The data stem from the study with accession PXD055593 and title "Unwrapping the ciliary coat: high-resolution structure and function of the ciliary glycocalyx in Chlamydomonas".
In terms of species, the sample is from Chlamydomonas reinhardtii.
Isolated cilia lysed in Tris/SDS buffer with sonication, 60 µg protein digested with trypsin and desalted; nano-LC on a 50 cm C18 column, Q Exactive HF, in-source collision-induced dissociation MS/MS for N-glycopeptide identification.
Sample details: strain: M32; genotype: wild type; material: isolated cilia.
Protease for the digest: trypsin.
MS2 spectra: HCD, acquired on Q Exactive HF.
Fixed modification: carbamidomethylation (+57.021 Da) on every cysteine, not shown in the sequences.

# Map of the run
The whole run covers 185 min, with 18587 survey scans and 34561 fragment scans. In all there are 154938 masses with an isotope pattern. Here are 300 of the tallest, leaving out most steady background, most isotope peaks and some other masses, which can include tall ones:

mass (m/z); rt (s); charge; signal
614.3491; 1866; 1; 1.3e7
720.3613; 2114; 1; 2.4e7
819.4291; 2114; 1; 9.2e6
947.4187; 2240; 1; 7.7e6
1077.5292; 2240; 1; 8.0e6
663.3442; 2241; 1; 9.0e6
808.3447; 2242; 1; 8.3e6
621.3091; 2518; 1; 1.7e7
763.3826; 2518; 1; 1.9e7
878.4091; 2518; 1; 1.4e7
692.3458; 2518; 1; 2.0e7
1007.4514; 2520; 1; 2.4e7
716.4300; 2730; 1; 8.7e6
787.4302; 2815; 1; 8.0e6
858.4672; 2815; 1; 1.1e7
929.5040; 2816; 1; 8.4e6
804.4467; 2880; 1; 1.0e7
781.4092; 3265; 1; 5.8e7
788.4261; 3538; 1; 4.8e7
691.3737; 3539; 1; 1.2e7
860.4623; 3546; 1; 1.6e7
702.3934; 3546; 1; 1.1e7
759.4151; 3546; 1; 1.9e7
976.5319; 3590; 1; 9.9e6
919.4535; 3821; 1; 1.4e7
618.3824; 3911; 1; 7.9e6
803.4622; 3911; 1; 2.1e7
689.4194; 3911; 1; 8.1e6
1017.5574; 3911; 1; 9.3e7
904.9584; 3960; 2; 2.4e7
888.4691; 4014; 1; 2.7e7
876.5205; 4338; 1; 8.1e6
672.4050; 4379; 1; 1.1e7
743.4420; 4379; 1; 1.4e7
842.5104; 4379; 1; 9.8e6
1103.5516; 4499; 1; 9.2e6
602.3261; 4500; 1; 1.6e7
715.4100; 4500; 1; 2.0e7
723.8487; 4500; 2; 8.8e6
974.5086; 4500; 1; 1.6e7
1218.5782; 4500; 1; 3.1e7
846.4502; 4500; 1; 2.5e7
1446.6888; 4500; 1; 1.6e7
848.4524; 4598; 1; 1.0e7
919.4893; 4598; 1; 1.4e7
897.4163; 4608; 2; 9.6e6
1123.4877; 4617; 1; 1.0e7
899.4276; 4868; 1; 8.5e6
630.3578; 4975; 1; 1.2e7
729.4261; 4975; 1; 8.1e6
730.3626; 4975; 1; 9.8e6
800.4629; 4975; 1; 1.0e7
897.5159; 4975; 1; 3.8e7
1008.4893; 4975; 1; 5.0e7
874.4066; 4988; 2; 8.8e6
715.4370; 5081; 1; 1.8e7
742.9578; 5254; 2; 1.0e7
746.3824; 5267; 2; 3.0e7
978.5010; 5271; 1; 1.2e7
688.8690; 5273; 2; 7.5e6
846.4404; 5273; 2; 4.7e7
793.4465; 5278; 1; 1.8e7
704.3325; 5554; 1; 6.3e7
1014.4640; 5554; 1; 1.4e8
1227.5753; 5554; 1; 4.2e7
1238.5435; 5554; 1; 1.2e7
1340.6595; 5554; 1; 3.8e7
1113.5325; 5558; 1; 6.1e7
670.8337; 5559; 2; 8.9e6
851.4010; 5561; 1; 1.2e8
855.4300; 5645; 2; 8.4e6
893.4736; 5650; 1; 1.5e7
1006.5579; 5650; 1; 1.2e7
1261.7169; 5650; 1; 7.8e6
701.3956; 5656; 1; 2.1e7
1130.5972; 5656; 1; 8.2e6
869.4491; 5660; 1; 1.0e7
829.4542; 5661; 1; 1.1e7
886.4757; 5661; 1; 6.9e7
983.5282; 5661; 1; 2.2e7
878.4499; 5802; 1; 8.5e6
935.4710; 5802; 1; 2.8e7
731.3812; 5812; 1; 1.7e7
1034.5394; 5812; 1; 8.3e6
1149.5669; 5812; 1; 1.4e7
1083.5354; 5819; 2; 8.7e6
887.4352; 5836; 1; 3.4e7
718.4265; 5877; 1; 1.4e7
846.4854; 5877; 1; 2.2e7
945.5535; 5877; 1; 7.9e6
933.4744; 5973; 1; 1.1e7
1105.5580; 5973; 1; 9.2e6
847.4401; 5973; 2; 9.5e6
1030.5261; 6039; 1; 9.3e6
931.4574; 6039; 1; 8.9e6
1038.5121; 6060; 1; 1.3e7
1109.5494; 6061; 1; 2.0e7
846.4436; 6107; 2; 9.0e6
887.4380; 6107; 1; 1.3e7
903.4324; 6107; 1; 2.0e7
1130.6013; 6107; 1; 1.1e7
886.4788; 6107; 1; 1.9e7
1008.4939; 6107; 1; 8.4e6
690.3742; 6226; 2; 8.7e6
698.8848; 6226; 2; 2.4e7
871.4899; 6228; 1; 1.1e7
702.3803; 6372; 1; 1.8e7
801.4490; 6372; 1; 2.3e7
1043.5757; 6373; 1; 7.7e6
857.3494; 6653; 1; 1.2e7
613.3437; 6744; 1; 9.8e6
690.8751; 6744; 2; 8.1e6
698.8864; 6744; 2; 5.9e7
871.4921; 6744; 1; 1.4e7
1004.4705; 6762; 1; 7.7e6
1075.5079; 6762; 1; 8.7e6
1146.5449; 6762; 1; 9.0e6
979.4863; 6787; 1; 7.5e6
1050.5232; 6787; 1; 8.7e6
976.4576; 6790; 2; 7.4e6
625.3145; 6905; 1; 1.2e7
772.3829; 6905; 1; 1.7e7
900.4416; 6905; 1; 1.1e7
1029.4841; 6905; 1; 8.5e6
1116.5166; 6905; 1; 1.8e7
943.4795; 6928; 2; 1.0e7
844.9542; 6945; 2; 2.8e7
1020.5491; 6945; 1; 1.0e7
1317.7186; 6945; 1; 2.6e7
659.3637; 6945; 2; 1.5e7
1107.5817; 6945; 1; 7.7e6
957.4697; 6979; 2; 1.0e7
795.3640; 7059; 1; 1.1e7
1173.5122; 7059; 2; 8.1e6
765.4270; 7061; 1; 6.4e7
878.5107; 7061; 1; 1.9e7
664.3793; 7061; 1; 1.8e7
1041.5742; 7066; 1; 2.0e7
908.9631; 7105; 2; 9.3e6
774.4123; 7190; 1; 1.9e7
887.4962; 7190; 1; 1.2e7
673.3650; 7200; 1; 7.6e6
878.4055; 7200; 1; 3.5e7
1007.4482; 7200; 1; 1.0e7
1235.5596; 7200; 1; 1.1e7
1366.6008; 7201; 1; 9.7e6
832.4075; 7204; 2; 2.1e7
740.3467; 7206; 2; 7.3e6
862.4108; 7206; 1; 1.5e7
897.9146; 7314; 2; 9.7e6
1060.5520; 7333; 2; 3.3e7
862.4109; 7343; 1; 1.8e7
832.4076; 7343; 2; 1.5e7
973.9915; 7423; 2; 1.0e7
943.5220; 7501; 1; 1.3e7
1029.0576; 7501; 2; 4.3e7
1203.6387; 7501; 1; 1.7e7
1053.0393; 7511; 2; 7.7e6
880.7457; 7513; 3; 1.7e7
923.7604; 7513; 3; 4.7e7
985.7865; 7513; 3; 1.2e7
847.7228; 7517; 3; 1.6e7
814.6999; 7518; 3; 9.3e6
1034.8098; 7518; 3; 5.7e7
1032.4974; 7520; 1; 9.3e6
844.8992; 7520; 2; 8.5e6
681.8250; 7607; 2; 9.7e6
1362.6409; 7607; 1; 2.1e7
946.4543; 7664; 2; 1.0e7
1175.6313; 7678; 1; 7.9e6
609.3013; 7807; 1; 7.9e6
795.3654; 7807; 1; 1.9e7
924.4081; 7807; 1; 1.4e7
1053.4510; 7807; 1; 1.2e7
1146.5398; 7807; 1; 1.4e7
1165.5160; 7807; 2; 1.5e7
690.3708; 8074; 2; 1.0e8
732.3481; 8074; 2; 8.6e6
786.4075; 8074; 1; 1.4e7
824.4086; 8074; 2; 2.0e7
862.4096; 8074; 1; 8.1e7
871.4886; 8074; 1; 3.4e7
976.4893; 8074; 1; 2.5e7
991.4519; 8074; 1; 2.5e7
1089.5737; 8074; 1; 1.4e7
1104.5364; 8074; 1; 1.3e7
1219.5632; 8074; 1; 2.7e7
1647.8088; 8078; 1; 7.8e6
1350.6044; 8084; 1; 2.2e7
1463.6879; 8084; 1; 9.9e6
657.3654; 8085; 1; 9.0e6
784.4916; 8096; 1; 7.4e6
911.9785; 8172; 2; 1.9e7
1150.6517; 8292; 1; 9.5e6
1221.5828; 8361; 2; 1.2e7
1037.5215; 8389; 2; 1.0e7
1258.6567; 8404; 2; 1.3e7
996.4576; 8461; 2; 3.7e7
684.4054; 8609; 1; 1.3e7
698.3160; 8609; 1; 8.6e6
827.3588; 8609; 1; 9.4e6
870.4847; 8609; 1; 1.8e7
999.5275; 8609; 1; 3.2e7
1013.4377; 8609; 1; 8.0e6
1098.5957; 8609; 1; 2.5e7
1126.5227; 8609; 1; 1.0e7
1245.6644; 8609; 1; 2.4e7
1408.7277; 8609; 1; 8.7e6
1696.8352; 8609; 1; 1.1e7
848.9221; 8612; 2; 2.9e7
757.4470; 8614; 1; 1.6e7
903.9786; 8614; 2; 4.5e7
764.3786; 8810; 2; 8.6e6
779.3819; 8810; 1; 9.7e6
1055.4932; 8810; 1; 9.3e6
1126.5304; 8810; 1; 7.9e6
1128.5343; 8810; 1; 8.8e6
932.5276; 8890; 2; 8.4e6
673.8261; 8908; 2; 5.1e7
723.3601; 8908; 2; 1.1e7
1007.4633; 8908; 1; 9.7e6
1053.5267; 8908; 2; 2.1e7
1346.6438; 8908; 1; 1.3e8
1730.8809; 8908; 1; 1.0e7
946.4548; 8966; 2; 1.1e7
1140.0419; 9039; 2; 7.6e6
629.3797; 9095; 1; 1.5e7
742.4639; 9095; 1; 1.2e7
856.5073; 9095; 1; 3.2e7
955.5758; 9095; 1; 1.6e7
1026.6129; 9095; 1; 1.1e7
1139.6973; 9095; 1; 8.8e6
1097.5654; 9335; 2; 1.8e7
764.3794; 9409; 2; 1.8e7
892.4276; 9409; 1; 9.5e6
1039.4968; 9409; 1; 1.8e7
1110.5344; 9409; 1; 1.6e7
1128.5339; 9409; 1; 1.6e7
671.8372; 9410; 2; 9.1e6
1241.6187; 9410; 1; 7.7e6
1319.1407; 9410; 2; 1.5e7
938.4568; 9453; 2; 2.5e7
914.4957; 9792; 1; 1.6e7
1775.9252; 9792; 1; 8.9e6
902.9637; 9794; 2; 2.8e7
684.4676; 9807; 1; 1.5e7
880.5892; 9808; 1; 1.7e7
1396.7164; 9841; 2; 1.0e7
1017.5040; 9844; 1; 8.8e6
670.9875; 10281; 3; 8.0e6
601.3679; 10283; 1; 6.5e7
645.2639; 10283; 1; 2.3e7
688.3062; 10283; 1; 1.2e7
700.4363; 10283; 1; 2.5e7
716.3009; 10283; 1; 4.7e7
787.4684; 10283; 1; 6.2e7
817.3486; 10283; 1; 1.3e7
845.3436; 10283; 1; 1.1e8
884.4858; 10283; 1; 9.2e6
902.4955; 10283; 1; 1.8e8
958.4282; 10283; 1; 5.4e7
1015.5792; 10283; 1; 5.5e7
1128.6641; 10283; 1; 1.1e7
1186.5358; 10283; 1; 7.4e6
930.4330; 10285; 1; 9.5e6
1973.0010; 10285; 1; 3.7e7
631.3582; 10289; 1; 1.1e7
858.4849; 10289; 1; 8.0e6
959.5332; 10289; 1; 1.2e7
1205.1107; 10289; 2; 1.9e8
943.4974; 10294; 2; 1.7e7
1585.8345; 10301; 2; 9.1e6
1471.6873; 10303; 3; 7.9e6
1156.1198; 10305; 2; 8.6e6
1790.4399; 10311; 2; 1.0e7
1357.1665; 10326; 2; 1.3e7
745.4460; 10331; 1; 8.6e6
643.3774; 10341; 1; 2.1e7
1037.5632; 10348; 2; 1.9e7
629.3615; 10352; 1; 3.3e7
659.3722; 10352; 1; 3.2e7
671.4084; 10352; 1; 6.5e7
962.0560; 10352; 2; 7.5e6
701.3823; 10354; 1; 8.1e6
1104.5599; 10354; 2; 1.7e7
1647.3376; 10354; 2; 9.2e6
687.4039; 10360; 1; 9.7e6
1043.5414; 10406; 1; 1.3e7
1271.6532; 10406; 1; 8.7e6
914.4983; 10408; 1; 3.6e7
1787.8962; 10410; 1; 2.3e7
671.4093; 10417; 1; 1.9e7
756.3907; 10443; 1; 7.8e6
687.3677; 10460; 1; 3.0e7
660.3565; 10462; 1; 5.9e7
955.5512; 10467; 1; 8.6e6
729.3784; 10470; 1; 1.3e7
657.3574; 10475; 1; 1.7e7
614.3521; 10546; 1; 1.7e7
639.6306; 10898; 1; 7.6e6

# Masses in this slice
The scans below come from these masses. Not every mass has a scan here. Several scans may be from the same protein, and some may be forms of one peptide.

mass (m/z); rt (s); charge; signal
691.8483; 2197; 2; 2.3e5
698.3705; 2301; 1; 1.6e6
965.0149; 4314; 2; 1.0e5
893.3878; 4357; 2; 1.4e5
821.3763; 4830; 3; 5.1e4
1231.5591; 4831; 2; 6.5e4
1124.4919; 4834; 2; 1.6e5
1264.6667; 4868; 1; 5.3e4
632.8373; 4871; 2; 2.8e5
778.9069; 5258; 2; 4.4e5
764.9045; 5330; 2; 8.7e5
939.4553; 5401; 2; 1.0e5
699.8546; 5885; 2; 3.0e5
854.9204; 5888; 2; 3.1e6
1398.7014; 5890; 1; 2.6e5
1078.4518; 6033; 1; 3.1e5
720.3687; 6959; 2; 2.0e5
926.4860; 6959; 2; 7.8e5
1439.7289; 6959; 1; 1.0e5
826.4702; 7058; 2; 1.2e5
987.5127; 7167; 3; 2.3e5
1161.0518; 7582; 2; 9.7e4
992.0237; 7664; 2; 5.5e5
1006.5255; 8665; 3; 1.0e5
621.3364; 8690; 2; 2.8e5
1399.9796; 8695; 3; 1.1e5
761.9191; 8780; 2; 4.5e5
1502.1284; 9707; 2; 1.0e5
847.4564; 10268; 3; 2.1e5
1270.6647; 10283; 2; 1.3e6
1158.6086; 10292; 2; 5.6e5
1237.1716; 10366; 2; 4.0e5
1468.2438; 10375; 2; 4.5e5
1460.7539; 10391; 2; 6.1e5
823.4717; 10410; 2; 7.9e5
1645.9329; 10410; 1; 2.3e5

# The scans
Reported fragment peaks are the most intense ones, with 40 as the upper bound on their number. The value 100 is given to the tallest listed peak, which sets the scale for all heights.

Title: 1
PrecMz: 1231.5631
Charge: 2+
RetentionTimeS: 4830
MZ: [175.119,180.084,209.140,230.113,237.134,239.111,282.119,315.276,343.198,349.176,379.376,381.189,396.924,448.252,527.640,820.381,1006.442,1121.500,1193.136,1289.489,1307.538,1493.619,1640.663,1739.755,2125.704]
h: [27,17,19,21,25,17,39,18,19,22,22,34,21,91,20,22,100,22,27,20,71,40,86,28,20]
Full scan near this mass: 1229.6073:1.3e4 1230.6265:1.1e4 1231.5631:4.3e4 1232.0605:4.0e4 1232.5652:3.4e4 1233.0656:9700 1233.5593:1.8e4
Assignments: {"175.119": "y1", "448.252": "y4", "820.381": "y7", "1006.442": "y9", "1307.538": "y12", "1640.663": "y15", "343.198": "b4", "209.140": "HV-28 internal", "230.113": "TGA internal", "237.134": "HV internal", "282.119": "GSH internal", "381.189": "VGSH internal"}
Best hit: LTGAVGSHVFADGEDGEEQDVSSR
Confidence: strong

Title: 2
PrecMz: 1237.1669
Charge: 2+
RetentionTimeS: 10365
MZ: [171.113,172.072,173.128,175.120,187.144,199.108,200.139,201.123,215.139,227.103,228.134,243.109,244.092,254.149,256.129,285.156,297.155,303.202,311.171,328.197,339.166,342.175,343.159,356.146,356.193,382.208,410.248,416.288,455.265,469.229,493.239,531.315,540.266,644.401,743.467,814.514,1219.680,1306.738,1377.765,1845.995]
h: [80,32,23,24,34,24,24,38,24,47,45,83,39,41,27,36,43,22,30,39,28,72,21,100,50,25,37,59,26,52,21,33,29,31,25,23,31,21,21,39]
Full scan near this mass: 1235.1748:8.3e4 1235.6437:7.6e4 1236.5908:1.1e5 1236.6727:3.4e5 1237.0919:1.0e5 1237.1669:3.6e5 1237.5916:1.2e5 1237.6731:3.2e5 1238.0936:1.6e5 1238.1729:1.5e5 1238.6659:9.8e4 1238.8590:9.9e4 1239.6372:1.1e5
Assignments: {"303.202": "y3", "416.288": "y4", "531.315": "y5", "644.401": "y6", "743.467": "y7", "814.514": "y8", "1219.680": "y11", "1306.738": "y12", "1377.765": "y13", "1845.995": "y17", "171.113": "b2", "228.134": "b3", "342.175": "b4", "455.265": "b5", "200.139": "a3", "243.109": "AGN internal", "285.156": "GNI internal", "356.146": "PEE internal", "356.193": "AGNI internal", "469.229": "PEEI internal", "540.266": "PEEIA internal"}
Best hit: VAGNIATPEEIASLEYAVLDLGVK picked at isotope +1
Confidence: strong

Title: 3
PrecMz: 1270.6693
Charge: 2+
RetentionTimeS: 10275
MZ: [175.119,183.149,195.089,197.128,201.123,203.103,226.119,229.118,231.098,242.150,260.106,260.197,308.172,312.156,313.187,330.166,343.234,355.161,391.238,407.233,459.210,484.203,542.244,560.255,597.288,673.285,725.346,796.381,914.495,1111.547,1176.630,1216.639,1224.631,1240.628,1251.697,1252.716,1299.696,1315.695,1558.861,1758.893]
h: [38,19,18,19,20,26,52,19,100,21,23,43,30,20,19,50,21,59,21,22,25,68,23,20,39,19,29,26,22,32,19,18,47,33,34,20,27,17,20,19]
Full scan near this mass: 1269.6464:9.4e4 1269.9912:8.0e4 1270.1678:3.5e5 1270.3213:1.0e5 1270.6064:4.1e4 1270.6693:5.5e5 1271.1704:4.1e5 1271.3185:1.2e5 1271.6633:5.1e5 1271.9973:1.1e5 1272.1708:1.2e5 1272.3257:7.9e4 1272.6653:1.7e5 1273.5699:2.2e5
Assignments: {"260.197": "y2", "407.233": "y3", "1315.695": "y11", "231.098": "b2", "330.166": "b3", "459.210": "b4", "560.255": "b5", "1111.547": "b10", "1224.631": "b11", "343.234": "y3-64", "1251.697": "y11-64", "1558.861": "y14-64", "312.156": "b3-18", "542.244": "b5-18", "673.285": "b6-18", "203.103": "a2", "308.172": "LHG internal", "313.187": "LQA internal", "355.161": "PQE internal", "484.203": "PQEE internal", "597.288": "PQEEL internal", "725.346": "PQEELQ internal"}
Best hit: TEVETMLLHGLPQEELQALM(ox)LK picked at isotope +1
Confidence: strong

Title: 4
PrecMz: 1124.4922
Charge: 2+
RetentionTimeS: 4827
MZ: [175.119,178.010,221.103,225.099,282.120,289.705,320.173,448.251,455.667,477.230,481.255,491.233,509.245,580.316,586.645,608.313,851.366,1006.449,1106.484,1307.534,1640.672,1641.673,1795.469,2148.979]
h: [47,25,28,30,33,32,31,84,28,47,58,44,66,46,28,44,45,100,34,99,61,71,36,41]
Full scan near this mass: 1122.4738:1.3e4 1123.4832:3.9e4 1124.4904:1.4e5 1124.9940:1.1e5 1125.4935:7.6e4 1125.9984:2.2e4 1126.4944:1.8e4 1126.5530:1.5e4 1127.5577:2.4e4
Compared with scan 1, the neutral mass is about 214.14 Da lighter. The peaks in common include scan 1's y1, y4, y9, y12 and y15.
Assignments: {"175.119": "y1", "448.251": "y4", "1006.449": "y9", "1307.534": "y12", "1640.672": "y15", "509.245": "b6", "608.313": "b7", "491.233": "b6-18", "481.255": "a6", "580.316": "a7", "225.099": "SH internal", "282.120": "GSH internal", "1641.673": "y15 iso1"}
Best hit: GAVGSHVFADGEDGEEQDVSSR
Confidence: strong

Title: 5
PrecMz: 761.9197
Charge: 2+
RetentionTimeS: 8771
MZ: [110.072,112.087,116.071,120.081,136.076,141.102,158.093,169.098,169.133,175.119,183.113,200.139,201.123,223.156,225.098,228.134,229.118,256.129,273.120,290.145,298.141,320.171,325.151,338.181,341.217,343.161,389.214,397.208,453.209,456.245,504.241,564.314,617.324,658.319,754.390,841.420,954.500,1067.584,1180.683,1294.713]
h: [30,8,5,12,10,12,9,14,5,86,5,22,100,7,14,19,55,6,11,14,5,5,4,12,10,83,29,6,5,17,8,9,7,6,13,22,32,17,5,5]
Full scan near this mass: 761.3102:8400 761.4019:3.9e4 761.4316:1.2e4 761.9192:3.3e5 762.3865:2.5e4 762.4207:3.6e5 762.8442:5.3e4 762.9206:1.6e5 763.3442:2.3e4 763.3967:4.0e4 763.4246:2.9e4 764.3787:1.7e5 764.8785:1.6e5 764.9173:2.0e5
Assignments: {"175.119": "y1", "290.145": "y2", "389.214": "y3", "504.241": "y4", "617.324": "y5", "754.390": "y6", "841.420": "y7", "954.500": "y8", "1067.584": "y9", "1294.713": "y11", "229.118": "b2", "343.161": "b3", "456.245": "b4", "158.093": "y1-17", "273.120": "y2-17", "325.151": "b3-18", "201.123": "a2", "200.139": "IN-28 internal", "225.098": "SH internal", "228.134": "IN internal", "320.171": "LSH-18 internal", "338.181": "LSH internal", "341.217": "INL internal", "453.209": "SHID internal", "110.072": "immonium H", "112.087": "immonium R-17"}
Best hit: DINLILSHIDVDR
Confidence: very strong

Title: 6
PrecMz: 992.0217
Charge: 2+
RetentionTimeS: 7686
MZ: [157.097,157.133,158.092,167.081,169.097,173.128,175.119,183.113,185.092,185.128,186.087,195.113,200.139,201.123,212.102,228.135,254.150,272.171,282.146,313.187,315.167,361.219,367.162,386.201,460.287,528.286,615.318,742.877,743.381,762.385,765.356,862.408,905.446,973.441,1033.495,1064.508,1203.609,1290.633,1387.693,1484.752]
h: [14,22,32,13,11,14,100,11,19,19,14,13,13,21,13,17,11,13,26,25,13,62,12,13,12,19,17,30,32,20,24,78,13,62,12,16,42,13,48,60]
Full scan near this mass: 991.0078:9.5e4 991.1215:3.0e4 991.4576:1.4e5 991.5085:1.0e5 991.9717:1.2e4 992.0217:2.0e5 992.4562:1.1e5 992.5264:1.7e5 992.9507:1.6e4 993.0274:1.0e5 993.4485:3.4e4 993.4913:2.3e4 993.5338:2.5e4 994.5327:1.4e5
Assignments: {"175.119": "y1", "528.286": "y6", "615.318": "y7", "762.385": "y8", "1203.609": "y13", "1290.633": "y14", "1387.693": "y15", "1484.752": "y16", "742.877": "y16(2+)", "201.123": "b2", "158.092": "y1-17", "183.113": "b2-18", "173.128": "a2", "157.097": "PS-28 internal", "167.081": "PS-18 internal", "169.097": "AP internal", "185.092": "PS internal", "186.087": "NA internal", "195.113": "PP internal", "200.139": "IN-28 internal", "212.102": "PGG internal", "228.135": "IN internal", "282.146": "PPS internal", "315.167": "SIN internal", "386.201": "SINA internal", "743.381": "y16(2+) iso1"}
Best hit: LSINAPPSPSGSLFSPGGAAR
Confidence: strong

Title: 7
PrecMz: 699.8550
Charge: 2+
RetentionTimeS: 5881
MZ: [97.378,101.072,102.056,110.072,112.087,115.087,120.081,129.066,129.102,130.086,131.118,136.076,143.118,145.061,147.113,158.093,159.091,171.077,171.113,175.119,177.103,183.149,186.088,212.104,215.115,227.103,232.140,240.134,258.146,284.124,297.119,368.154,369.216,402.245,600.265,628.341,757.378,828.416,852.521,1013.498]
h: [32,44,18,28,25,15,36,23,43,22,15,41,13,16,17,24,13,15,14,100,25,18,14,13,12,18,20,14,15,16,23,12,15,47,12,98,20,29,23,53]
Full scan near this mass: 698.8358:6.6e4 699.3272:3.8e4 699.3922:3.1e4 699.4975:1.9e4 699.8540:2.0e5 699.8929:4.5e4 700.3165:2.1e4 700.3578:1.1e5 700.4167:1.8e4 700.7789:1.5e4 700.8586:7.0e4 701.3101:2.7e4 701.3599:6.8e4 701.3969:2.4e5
Assignments: {"175.119": "y1", "232.140": "y2", "402.245": "y4", "628.341": "y6", "757.378": "y7", "828.416": "y8", "1013.498": "y10", "145.061": "b2", "258.146": "b3", "158.093": "y1-17", "215.115": "y2-17", "240.134": "b3-18", "143.118": "GL-28 internal", "171.113": "GL internal", "186.088": "QG internal", "227.103": "EP internal", "284.124": "PEG internal", "101.072": "immonium Q", "102.056": "immonium E", "112.087": "immonium R-17"}
Best hit: SGLQGQAEPEGLGR
Confidence: very strong

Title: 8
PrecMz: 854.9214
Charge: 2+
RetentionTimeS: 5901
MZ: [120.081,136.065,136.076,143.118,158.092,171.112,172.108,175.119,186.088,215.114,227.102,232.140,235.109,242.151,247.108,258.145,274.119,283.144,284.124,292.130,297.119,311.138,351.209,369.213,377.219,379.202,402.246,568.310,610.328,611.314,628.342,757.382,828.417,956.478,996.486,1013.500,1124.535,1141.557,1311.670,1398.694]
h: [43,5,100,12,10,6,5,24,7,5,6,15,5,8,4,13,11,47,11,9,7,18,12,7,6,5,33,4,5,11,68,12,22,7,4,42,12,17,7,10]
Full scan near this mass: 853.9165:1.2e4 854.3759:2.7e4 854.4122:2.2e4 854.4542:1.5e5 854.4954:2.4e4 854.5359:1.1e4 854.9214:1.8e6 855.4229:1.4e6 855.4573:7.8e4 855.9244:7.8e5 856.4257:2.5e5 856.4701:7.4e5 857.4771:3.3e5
Relative to scan 7, the neutral mass is about 310.13 Da heavier. Recurring here: that scan's y1, y2, y4, y6, y7, y8 and y10.
Assignments: {"175.119": "y1", "232.140": "y2", "402.246": "y4", "628.342": "y6", "757.382": "y7", "828.417": "y8", "956.478": "y9", "1013.500": "y10", "1141.557": "y11", "1311.670": "y13", "1398.694": "y14", "311.138": "b2", "158.092": "y1-17", "215.114": "y2-17", "610.328": "y6-18", "611.314": "y6-17", "1124.535": "y11-17", "283.144": "a2", "143.118": "GL-28 internal", "171.112": "GL internal", "186.088": "QG internal", "227.102": "EP internal", "235.109": "FS internal", "242.151": "LQ internal", "258.145": "SGL internal", "274.119": "FSG-18 internal", "284.124": "PEG internal", "292.130": "FSG internal", "120.081": "immonium F", "136.076": "immonium Y"}
Best hit: YFSGLQGQAEPEGLGR
Confidence: very strong

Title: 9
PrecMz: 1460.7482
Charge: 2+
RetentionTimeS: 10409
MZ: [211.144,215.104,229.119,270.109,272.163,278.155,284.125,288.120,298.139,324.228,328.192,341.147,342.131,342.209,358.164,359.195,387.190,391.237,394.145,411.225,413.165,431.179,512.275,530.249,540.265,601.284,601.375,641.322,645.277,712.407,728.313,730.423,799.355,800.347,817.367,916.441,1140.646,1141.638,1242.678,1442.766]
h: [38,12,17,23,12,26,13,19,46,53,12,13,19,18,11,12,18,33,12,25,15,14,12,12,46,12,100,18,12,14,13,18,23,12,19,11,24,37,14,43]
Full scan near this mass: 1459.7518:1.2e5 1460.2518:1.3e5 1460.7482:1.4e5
Assignments: {"278.155": "y2", "391.237": "y3", "601.375": "y5", "730.423": "y6", "1140.646": "y10", "288.120": "b3", "387.190": "b4", "645.277": "b6", "817.367": "b8", "916.441": "b9", "712.407": "y6-18", "270.109": "b3-18", "728.313": "b7-18", "799.355": "b8-18", "359.195": "a4", "272.163": "TAV internal", "324.228": "PIL internal", "358.164": "VEE internal", "394.145": "MFD internal", "411.225": "PAEL internal", "431.179": "EETA internal"}
Best hit: ATDVEETAVMFDIAALTPAELEPILMK picked at isotope +2
Confidence: strong

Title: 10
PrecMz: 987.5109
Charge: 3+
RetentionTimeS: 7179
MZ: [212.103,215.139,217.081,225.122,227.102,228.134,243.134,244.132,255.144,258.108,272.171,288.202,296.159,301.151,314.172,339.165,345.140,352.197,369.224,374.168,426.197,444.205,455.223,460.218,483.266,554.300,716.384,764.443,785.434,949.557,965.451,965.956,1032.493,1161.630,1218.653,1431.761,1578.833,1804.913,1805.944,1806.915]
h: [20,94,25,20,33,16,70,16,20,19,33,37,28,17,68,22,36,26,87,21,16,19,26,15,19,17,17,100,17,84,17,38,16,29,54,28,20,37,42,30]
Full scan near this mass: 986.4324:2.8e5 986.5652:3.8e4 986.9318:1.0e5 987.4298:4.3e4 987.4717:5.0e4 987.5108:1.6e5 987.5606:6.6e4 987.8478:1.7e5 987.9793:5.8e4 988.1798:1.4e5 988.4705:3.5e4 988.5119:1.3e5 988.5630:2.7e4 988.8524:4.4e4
Assignments: {"272.171": "y2", "369.224": "y3", "483.266": "y4", "554.300": "y5", "764.443": "y7", "949.557": "y9", "1161.630": "y11", "1218.653": "y12", "1431.761": "y15", "716.384": "y15(2+)", "1578.833": "y16", "1804.913": "y18", "243.134": "b2", "314.172": "b3", "255.144": "y2-17", "352.197": "y3-17", "225.122": "b2-18", "296.159": "b3-18", "215.139": "a2", "212.103": "NP internal", "217.081": "SE internal", "227.102": "PE internal", "228.134": "QV internal", "258.108": "EQ internal", "301.151": "AQT internal", "345.140": "SEQ internal", "374.168": "PEF internal", "444.205": "VSEQ internal"}
Best hit: ELAVSEQVAQTPEFGGVGPDGKPLANPPR
Confidence: strong

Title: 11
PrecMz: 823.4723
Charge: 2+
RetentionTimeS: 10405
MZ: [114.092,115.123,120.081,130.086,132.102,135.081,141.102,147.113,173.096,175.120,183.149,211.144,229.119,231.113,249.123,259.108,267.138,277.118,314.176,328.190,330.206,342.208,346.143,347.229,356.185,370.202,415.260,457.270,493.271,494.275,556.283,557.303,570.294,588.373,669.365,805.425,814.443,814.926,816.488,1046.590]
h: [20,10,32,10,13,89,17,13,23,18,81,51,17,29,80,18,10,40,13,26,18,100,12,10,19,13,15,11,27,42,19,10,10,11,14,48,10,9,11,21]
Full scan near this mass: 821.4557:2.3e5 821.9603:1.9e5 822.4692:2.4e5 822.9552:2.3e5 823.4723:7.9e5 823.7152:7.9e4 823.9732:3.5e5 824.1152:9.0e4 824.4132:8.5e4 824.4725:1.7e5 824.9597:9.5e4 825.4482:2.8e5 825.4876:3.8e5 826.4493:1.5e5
Assignments: {"147.113": "y1", "347.229": "y3", "588.373": "y5", "816.488": "y7", "1046.590": "y9", "277.118": "b2", "130.086": "y1-17", "330.206": "y3-17", "259.108": "b2-18", "249.123": "a2", "328.190": "VDI internal", "346.143": "MVD internal", "556.283": "PIMVD internal", "669.365": "PIMVDI internal", "120.081": "immonium F"}
Best hit: EFLPIMVDILQSIK
Confidence: strong

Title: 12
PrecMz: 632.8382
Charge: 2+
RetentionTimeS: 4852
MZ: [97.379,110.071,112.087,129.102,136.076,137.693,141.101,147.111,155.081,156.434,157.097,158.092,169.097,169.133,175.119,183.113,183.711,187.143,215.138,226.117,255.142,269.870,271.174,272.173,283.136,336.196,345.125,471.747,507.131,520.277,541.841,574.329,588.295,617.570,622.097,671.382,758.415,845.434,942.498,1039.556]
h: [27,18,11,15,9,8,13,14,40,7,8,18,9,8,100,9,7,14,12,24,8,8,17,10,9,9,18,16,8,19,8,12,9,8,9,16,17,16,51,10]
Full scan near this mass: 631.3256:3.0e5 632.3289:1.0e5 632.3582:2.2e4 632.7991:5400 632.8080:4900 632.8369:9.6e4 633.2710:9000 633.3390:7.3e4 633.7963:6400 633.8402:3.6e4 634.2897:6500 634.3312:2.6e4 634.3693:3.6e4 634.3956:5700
Assignments: {"175.119": "y1", "574.329": "y6", "671.382": "y7", "336.196": "y7(2+)", "758.415": "y8", "845.434": "y9", "942.498": "y10", "471.747": "y10(2+)", "1039.556": "y11", "520.277": "y11(2+)", "155.081": "b2", "226.117": "b3", "158.092": "y1-17", "141.101": "AP-28 internal", "169.097": "AP internal", "187.143": "LT-28 internal", "215.138": "LT internal", "112.087": "immonium R-17"}
Best hit: PGAPPSSPGGALTR
Confidence: very strong

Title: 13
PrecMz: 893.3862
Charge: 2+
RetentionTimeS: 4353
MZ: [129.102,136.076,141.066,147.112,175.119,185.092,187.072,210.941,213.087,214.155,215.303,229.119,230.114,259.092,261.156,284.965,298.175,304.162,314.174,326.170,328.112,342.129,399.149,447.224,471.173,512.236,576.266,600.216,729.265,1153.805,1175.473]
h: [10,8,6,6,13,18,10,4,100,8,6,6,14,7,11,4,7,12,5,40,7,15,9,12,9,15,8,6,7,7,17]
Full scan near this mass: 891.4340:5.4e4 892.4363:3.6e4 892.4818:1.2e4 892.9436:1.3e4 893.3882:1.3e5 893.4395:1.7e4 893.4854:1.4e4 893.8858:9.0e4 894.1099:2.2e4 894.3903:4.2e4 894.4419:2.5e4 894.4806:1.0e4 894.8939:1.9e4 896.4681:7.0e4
Assignments: {"147.112": "y1", "261.156": "y3", "447.224": "y5", "576.266": "y6", "1175.473": "y11", "187.072": "b2", "399.149": "b4", "512.236": "b5", "129.102": "y1-18", "326.170": "PDL internal", "328.112": "DPD internal", "342.129": "PDE internal", "471.173": "PDEE internal", "600.216": "PDEEE internal"}
Best hit: ADPDLVPDEEEEGEGGK
Confidence: very strong

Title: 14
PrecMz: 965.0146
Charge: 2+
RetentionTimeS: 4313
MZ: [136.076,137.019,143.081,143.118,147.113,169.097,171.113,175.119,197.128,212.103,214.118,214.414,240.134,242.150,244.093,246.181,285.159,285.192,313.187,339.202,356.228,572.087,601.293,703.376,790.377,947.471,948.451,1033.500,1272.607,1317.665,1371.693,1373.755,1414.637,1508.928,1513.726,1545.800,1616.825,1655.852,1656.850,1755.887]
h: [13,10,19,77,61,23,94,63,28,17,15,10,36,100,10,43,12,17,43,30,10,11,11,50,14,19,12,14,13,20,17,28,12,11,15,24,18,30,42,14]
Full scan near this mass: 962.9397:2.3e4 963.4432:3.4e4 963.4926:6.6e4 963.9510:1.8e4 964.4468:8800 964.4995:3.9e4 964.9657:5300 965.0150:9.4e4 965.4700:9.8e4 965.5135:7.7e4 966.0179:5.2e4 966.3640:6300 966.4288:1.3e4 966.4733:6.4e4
Assignments: {"147.113": "y1", "246.181": "y2", "1373.755": "y14", "1545.800": "y16", "1616.825": "y17", "171.113": "b2", "242.150": "b3", "313.187": "b4", "1033.500": "b11", "1513.726": "b17", "143.118": "a2", "285.192": "a4", "143.081": "AA internal", "169.097": "AP internal", "214.118": "AAA internal", "240.134": "APA internal", "244.093": "AGD internal", "339.202": "PAAV internal", "136.076": "immonium Y"}
Best hit: AVAAAGDYTGRPGSAPAAVVK
Confidence: strong

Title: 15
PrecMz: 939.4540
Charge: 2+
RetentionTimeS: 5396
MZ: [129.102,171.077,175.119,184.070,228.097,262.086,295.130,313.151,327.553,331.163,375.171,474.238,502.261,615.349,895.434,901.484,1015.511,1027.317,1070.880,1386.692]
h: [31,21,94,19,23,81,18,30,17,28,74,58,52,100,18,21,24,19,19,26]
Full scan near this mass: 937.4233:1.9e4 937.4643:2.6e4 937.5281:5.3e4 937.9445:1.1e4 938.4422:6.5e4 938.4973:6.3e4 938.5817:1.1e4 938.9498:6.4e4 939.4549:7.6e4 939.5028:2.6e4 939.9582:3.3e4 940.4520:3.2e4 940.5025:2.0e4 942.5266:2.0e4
Assignments: {"175.119": "y1", "502.261": "y4", "615.349": "y5", "1015.511": "y9", "1386.692": "y14", "895.434": "y19(2+)", "171.077": "b2-18", "228.097": "b3-18"}
Best hit: STGSGTGSGAVDVADLPTER picked at isotope +1
Confidence: strong

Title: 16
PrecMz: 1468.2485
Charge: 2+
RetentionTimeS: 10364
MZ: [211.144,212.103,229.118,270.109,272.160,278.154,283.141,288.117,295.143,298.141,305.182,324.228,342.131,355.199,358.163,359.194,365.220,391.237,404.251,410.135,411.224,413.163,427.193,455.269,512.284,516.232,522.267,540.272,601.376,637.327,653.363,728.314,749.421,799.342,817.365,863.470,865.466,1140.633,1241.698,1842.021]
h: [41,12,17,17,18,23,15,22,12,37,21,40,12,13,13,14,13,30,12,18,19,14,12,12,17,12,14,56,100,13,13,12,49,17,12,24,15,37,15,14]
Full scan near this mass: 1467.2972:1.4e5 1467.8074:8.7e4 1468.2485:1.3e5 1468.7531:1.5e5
Assignments: {"278.154": "y2", "391.237": "y3", "601.376": "y5", "1140.633": "y10", "1241.698": "y11", "288.117": "b3", "516.232": "b5", "817.365": "b8", "270.109": "b3-18", "728.314": "b7-18", "799.342": "b8-18", "272.160": "TAV internal", "298.141": "PAE internal", "324.228": "PIL internal", "358.163": "VEE internal", "411.224": "PAEL internal", "455.269": "PILM internal"}
Best hit: ATDVEETAVM(ox)FDIAALTPAELEPILMK picked at isotope +1
Confidence: strong

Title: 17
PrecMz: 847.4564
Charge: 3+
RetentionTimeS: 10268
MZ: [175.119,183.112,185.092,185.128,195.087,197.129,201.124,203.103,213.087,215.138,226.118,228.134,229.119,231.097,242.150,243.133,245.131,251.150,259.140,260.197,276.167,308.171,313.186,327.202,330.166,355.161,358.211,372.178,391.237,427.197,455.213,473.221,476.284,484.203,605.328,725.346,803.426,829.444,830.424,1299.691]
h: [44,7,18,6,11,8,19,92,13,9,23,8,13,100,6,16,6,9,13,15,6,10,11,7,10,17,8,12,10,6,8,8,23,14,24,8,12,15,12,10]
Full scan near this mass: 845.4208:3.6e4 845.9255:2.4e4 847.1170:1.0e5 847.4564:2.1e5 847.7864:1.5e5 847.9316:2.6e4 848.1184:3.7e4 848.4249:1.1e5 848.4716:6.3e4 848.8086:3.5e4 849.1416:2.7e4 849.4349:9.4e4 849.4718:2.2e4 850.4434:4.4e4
Assignments: {"260.197": "y2", "391.237": "y3", "1299.691": "y11", "231.097": "b2", "330.166": "b3", "213.087": "b2-18", "203.103": "a2", "308.171": "LHG internal", "313.186": "LQA internal", "355.161": "PQE internal", "372.178": "EEL internal", "484.203": "PQEE internal", "725.346": "PQEELQ internal"}
Best hit: TEVETM(ox)LLHGLPQEELQALMLK picked at isotope +1
Confidence: weak

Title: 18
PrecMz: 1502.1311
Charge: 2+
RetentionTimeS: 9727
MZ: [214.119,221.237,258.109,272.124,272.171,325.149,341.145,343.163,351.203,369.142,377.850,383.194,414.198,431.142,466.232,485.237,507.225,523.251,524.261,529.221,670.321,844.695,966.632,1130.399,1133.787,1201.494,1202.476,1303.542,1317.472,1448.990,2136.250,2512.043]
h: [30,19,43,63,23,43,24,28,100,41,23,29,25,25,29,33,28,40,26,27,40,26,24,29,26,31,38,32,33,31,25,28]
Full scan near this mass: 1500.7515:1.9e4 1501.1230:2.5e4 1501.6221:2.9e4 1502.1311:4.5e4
Assignments: {"351.203": "y3", "466.232": "y4", "523.251": "y5", "670.321": "y6", "431.142": "b4", "214.119": "AAA internal", "258.109": "DAA internal", "272.124": "AAE internal", "343.163": "AAAE internal"}
Best hit: GEEDAAAEAAAEAAEVTVDADDDDFGDFGK picked at isotope +2
Confidence: weak

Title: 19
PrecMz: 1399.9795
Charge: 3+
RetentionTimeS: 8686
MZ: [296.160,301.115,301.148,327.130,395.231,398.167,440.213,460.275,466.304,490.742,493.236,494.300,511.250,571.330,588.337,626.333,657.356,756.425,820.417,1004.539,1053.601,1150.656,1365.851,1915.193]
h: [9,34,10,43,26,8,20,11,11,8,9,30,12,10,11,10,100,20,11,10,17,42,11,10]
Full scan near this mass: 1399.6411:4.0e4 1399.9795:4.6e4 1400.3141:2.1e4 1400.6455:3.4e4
Assignments: none made
Best hit: no peptide assigned

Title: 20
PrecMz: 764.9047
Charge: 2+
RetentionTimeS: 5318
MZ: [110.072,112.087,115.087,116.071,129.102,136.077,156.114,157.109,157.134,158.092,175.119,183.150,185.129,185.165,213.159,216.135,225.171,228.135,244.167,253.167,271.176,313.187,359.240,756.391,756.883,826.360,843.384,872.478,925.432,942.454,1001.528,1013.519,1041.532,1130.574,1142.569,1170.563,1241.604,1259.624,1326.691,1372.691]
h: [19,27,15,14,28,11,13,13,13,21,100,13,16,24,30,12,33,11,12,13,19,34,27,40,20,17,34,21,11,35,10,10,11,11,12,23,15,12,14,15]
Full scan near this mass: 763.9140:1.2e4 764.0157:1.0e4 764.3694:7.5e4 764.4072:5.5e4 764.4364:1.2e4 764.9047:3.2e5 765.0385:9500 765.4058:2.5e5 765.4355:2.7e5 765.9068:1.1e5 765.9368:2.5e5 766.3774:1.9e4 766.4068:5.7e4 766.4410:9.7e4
Assignments: {"175.119": "y1", "359.240": "y3", "872.478": "y8", "1001.528": "y9", "1130.574": "y10", "1259.624": "y11", "1372.691": "y12", "843.384": "b7", "942.454": "b8", "1041.532": "b9", "1170.563": "b10", "1241.604": "b11", "157.109": "y1-18", "158.092": "y1-17", "271.176": "y2-17", "253.167": "b2-17", "826.360": "b7-17", "925.432": "b8-17", "1142.569": "a10", "756.391": "precursor-17(2+)", "157.134": "AL-28 internal", "185.129": "AL internal", "112.087": "immonium R-17"}
Best hit: RLEEEGEVVEALR
Confidence: very strong

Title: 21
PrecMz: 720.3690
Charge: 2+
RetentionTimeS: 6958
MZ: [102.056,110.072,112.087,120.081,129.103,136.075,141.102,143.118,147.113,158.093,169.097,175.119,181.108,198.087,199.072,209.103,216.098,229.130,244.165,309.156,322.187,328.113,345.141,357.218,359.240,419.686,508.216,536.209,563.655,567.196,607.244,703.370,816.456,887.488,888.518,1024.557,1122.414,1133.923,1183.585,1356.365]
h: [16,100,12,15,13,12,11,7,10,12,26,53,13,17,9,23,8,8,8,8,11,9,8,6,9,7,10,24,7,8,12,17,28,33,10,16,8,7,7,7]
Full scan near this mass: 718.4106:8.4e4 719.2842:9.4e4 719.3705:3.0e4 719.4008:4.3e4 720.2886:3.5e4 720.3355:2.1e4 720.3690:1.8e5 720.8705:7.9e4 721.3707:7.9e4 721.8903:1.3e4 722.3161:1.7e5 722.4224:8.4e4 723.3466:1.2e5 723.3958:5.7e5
Assignments: {"175.119": "y1", "359.240": "y3", "703.370": "y6", "816.456": "y7", "887.488": "y8", "1024.557": "y9", "216.098": "b2", "345.141": "b3", "158.093": "y1-17", "229.130": "y2-17", "198.087": "b2-18", "199.072": "b2-17", "328.113": "b3-17", "536.209": "b5-17", "607.244": "b6-17", "181.108": "AH-28 internal", "209.103": "AH internal", "322.187": "HAL internal", "102.056": "immonium E", "110.072": "immonium H", "112.087": "immonium R-17"}
Best hit: QSEAHALSQELAR
Confidence: very strong

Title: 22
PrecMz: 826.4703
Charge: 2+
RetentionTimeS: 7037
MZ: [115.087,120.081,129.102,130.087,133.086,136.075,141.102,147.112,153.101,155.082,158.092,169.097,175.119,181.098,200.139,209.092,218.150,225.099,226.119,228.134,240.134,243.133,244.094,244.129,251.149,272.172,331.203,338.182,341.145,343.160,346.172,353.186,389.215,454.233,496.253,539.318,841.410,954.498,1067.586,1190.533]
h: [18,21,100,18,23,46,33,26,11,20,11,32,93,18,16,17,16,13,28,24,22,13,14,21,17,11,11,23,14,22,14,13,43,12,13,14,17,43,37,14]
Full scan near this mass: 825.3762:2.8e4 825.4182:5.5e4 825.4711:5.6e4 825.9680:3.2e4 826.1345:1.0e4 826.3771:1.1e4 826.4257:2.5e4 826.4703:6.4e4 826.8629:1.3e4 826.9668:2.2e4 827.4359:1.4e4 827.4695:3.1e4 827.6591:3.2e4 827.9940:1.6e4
Assignments: {"175.119": "y1", "389.215": "y3", "841.410": "y7", "954.498": "y8", "1067.586": "y9", "244.129": "b2", "158.092": "y1-17", "226.119": "b2-18", "454.233": "b4-17", "338.182": "LSH internal", "343.160": "DIN internal"}
Best hit: KDINLILSHIDVDR picked at isotope +1
Confidence: strong

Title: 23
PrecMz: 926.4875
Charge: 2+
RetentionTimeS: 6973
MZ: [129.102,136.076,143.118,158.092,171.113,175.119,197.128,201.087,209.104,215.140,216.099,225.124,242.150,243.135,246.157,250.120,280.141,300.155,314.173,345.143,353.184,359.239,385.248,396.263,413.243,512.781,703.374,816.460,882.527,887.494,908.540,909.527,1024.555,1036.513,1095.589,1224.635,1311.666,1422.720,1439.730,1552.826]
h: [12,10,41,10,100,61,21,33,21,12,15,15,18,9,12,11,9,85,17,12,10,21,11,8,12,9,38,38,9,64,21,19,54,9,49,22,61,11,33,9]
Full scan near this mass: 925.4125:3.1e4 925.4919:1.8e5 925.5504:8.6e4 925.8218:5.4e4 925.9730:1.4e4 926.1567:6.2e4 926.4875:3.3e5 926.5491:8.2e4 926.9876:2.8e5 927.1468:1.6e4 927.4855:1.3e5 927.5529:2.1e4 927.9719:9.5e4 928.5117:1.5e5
Relative to scan 21, the neutral mass is about 412.24 Da heavier. The two peak together, so the shorter may have broken off the longer in the ion source. Shared peaks include that scan's y1, y3, y6, y7, y8 and y9.
Assignments: {"175.119": "y1", "246.157": "y2", "359.239": "y3", "703.374": "y6", "816.460": "y7", "887.494": "y8", "1024.555": "y9", "512.781": "y9(2+)", "1095.589": "y10", "1224.635": "y11", "1311.666": "y12", "1439.730": "y13", "1552.826": "y14", "171.113": "b2", "300.155": "b3", "413.243": "b4", "1036.513": "b10", "158.092": "y1-17", "143.118": "a2", "385.248": "a4", "201.087": "AE internal", "209.104": "AH internal", "215.140": "EL-28 internal", "216.099": "QS internal", "225.124": "EL-18 internal", "242.150": "LQ internal", "243.135": "EL internal", "280.141": "AHA internal", "314.173": "AEL internal", "345.143": "QSE internal"}
Best hit: VAELQSEAHALSQELAR
Confidence: very strong

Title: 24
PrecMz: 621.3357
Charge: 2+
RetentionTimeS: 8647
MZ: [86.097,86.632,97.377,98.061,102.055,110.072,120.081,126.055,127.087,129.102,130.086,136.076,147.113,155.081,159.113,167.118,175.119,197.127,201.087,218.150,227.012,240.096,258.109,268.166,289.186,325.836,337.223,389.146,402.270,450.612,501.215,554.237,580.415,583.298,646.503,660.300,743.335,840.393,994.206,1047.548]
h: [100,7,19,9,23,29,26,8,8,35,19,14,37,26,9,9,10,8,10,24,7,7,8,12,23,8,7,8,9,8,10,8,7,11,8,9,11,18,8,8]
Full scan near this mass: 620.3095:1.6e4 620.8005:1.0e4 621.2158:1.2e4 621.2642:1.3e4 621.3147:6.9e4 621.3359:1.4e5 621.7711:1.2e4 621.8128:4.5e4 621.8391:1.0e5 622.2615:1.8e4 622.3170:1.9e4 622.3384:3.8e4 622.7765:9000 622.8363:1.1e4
Assignments: {"147.113": "y1", "218.150": "y2", "289.186": "y3", "402.270": "y4", "1047.548": "y10", "840.393": "b8", "129.102": "y1-18", "130.086": "y1-17", "167.118": "a2", "127.087": "PG-28 internal", "155.081": "PG internal", "240.096": "EQ-18 internal", "258.109": "EQ internal", "268.166": "PGL internal", "389.146": "MEQ internal", "86.097": "immonium L/I", "102.055": "immonium E"}
Best hit: PPGLSMEQLAAK
Confidence: very strong

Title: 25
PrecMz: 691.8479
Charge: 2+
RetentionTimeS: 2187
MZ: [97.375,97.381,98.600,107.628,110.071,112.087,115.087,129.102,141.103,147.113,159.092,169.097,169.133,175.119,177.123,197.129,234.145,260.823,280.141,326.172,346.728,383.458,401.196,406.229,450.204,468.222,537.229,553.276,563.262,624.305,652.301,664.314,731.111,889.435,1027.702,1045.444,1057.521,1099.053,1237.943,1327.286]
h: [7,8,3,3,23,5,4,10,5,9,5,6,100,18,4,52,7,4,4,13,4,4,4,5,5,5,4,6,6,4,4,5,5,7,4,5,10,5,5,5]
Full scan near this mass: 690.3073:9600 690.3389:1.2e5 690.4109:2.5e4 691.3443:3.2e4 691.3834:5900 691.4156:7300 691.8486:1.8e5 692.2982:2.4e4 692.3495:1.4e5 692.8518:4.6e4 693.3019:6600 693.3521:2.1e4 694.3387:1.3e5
Assignments: {"147.113": "y1", "234.145": "y2", "406.229": "y4", "889.435": "y9", "1057.521": "y11", "197.129": "b2", "326.172": "b3", "129.102": "y1-18", "169.133": "a2", "141.103": "PA-28 internal", "169.097": "PA internal", "280.141": "HAA internal", "110.071": "immonium H"}
Best hit: PVEPASTSHAATSK
Confidence: moderate

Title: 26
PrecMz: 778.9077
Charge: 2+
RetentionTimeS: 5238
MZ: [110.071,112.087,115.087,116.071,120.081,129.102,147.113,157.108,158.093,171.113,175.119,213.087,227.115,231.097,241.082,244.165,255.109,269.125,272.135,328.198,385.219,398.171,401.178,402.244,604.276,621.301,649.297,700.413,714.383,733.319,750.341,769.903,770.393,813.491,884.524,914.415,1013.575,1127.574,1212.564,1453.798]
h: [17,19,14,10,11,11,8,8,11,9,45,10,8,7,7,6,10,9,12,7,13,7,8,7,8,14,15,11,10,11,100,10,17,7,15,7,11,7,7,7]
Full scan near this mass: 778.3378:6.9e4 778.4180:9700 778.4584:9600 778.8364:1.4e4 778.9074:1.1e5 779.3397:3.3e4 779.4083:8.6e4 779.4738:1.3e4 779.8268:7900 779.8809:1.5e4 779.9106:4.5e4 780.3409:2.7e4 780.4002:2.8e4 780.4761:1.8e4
Assignments: {"175.119": "y1", "402.244": "y4", "700.413": "y7", "813.491": "y8", "884.524": "y9", "1013.575": "y10", "714.383": "y13(2+)", "914.415": "b8", "1212.564": "b11", "157.108": "y1-18", "158.093": "y1-17", "328.198": "y3-17", "385.219": "y4-17", "241.082": "b2-18", "398.171": "b3-17", "231.097": "a2", "769.903": "precursor-18(2+)", "770.393": "precursor-17(2+)", "112.087": "immonium R-17"}
Best hit: EEREEALGQLGGLR
Confidence: very strong

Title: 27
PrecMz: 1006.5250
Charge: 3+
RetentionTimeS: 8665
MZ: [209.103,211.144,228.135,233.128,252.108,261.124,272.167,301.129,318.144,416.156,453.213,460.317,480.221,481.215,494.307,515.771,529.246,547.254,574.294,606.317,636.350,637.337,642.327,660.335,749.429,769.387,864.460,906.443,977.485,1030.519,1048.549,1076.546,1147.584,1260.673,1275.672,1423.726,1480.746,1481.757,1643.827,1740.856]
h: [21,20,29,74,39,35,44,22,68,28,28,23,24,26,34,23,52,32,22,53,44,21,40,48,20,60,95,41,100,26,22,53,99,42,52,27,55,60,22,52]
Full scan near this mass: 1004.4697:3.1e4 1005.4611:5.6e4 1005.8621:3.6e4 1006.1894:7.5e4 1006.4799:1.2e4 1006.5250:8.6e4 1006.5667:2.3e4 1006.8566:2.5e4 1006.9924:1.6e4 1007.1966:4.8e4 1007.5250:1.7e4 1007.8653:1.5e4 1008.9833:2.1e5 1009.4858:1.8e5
Assignments: {"606.317": "y6", "769.387": "y7", "906.443": "y8", "977.485": "y9", "1076.546": "y10", "1147.584": "y11", "574.294": "y11(2+)", "1260.673": "y12", "1423.726": "y13", "1480.746": "y14", "1643.827": "y15", "1740.856": "y16", "636.350": "b6", "749.429": "b7", "864.460": "b8", "1048.549": "b10", "1275.672": "b12", "1030.519": "b10-18", "515.771": "b10-18(2+)", "209.103": "AH internal", "228.135": "NL internal", "233.128": "PY-28 internal", "252.108": "HN internal", "261.124": "PY internal", "301.129": "HY internal", "318.144": "PYG internal", "480.221": "HNLD internal", "1481.757": "y14 iso1"}
Best hit: LASLHNLDPSLNPYGYIAVAHYSTGVSR picked at isotope +2
Confidence: very strong

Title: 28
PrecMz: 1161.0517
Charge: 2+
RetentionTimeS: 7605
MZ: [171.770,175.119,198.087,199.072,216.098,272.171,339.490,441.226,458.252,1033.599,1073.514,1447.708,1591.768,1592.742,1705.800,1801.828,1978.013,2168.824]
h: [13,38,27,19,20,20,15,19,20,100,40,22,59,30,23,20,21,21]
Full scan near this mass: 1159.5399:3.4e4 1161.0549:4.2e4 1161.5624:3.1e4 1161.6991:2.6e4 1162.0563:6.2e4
Assignments: {"175.119": "y1", "458.252": "y3", "1073.514": "y12", "1447.708": "y16", "1591.768": "y18", "216.098": "b2", "1705.800": "b20", "441.226": "y3-17", "198.087": "b2-18", "199.072": "b2-17"}
Best hit: NTQSADIGSGFGLGGAGSGAASPWR
Confidence: strong

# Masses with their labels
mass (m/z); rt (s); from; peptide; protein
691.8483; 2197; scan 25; PVEPASTSHAATSK (uncertain); EF-hand domain-containing protein (A0A2K3DL29), if the peptide is right
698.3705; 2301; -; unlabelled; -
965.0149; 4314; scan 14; AVAAAGDYTGRPGSAPAAVVK; Flagellar associated protein (A0A2K3DS96)
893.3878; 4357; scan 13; ADPDLVPDEEEEGEGGK; Uncharacterized protein (A0A2K3DDM6)
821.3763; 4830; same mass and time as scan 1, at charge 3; LTGAVGSHVFADGEDGEEQDVSSR; Uncharacterized protein (A0A2K3DDM6)
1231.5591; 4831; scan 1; LTGAVGSHVFADGEDGEEQDVSSR; Uncharacterized protein (A0A2K3DDM6)
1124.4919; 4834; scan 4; GAVGSHVFADGEDGEEQDVSSR; Uncharacterized protein (A0A2K3DDM6)
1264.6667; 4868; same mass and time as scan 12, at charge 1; PGAPPSSPGGALTR; Flagellar associated protein (A0A2K3DS96)
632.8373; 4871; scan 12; PGAPPSSPGGALTR; Flagellar associated protein (A0A2K3DS96)
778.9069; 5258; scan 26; EEREEALGQLGGLR; Flagellar associated protein (A0A2K3DS96)
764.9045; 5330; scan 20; RLEEEGEVVEALR; Flagellar associated protein (A0A2K3DS96)
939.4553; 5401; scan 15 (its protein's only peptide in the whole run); STGSGTGSGAVDVADLPTER picked at isotope +1; Protein kinase domain-containing protein (A0A2K3CYC2) (rests on one peptide)
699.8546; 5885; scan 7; SGLQGQAEPEGLGR; EF-hand domain-containing protein (A0A2K3DL29)
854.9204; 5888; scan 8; YFSGLQGQAEPEGLGR; EF-hand domain-containing protein (A0A2K3DL29)
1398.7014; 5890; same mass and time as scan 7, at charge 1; SGLQGQAEPEGLGR; EF-hand domain-containing protein (A0A2K3DL29)
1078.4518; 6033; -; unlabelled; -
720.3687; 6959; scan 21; QSEAHALSQELAR; Uncharacterized protein (A0A2K3DDM6)
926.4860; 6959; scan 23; VAELQSEAHALSQELAR; Uncharacterized protein (A0A2K3DDM6)
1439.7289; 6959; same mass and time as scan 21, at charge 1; QSEAHALSQELAR; Uncharacterized protein (A0A2K3DDM6)
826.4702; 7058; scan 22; KDINLILSHIDVDR picked at isotope +1; EF-hand domain-containing protein (A0A2K3DL29)
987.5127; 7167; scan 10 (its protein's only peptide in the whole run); ELAVSEQVAQTPEFGGVGPDGKPLANPPR; Uncharacterized protein (A8IHG3) (rests on one peptide)
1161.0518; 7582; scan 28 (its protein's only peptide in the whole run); NTQSADIGSGFGLGGAGSGAASPWR; protein-tyrosine-phosphatase (A0A2K3E2J4) (rests on one peptide)
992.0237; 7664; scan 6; LSINAPPSPSGSLFSPGGAAR; Flagellar associated protein (A0A2K3DS96)
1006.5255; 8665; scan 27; LASLHNLDPSLNPYGYIAVAHYSTGVSR picked at isotope +2; Flagellar associated protein (A0A2K3DS96)
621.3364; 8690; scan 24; PPGLSMEQLAAK; Uncharacterized protein (A0A2K3DDM6)
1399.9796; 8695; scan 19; unlabelled; -
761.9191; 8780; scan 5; DINLILSHIDVDR; EF-hand domain-containing protein (A0A2K3DL29)
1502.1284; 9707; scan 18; GEEDAAAEAAAEAAEVTVDADDDDFGDFGK picked at isotope +2 (uncertain); Uncharacterized protein (A0A2K3DDM6), if the peptide is right
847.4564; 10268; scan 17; TEVETM(ox)LLHGLPQEELQALMLK picked at isotope +1 (uncertain); EF-hand domain-containing protein (A0A2K3DL29), if the peptide is right
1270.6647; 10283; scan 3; TEVETMLLHGLPQEELQALM(ox)LK picked at isotope +1; EF-hand domain-containing protein (A0A2K3DL29)
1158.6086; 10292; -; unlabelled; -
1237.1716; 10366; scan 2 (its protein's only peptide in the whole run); VAGNIATPEEIASLEYAVLDLGVK picked at isotope +1; Cah6 (rests on one peptide)
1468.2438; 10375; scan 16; ATDVEETAVM(ox)FDIAALTPAELEPILMK picked at isotope +1; EF-hand domain-containing protein (A0A2K3DL29)
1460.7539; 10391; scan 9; ATDVEETAVMFDIAALTPAELEPILMK picked at isotope +2; EF-hand domain-containing protein (A0A2K3DL29)
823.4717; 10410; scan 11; EFLPIMVDILQSIK; EF-hand domain-containing protein (A0A2K3DL29)
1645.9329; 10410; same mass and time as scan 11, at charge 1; EFLPIMVDILQSIK; EF-hand domain-containing protein (A0A2K3DL29)

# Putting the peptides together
- Scans 1, 4, 13, 21, 23 and 24: 6 peptides of Uncharacterized protein (CHLRE_09g389150v5, A0A2K3DDM6). These scans cover residues 238-254, 341-352, 496-519 and 530-546 of its 1287 residues. Scan 18 may belong here too.
- Scans 3, 5, 7, 8, 9, 11, 16 and 22: 7 peptides of EF-hand domain-containing protein (CHLRE_07g347050v5, A0A2K3DL29). These scans cover residues 41-56, 73-99, 152-165, 183-204 and 236-249 of its 500 residues. Scans 17 and 25 may belong here too.
- Scans 6, 12, 14, 20, 26 and 27: 6 peptides of Flagellar associated protein (CHLRE_05g245701v5, A0A2K3DS96). These scans cover residues 66-93, 490-510, 525-538, 551-571, 756-769 and 771-783 of its 1326 residues.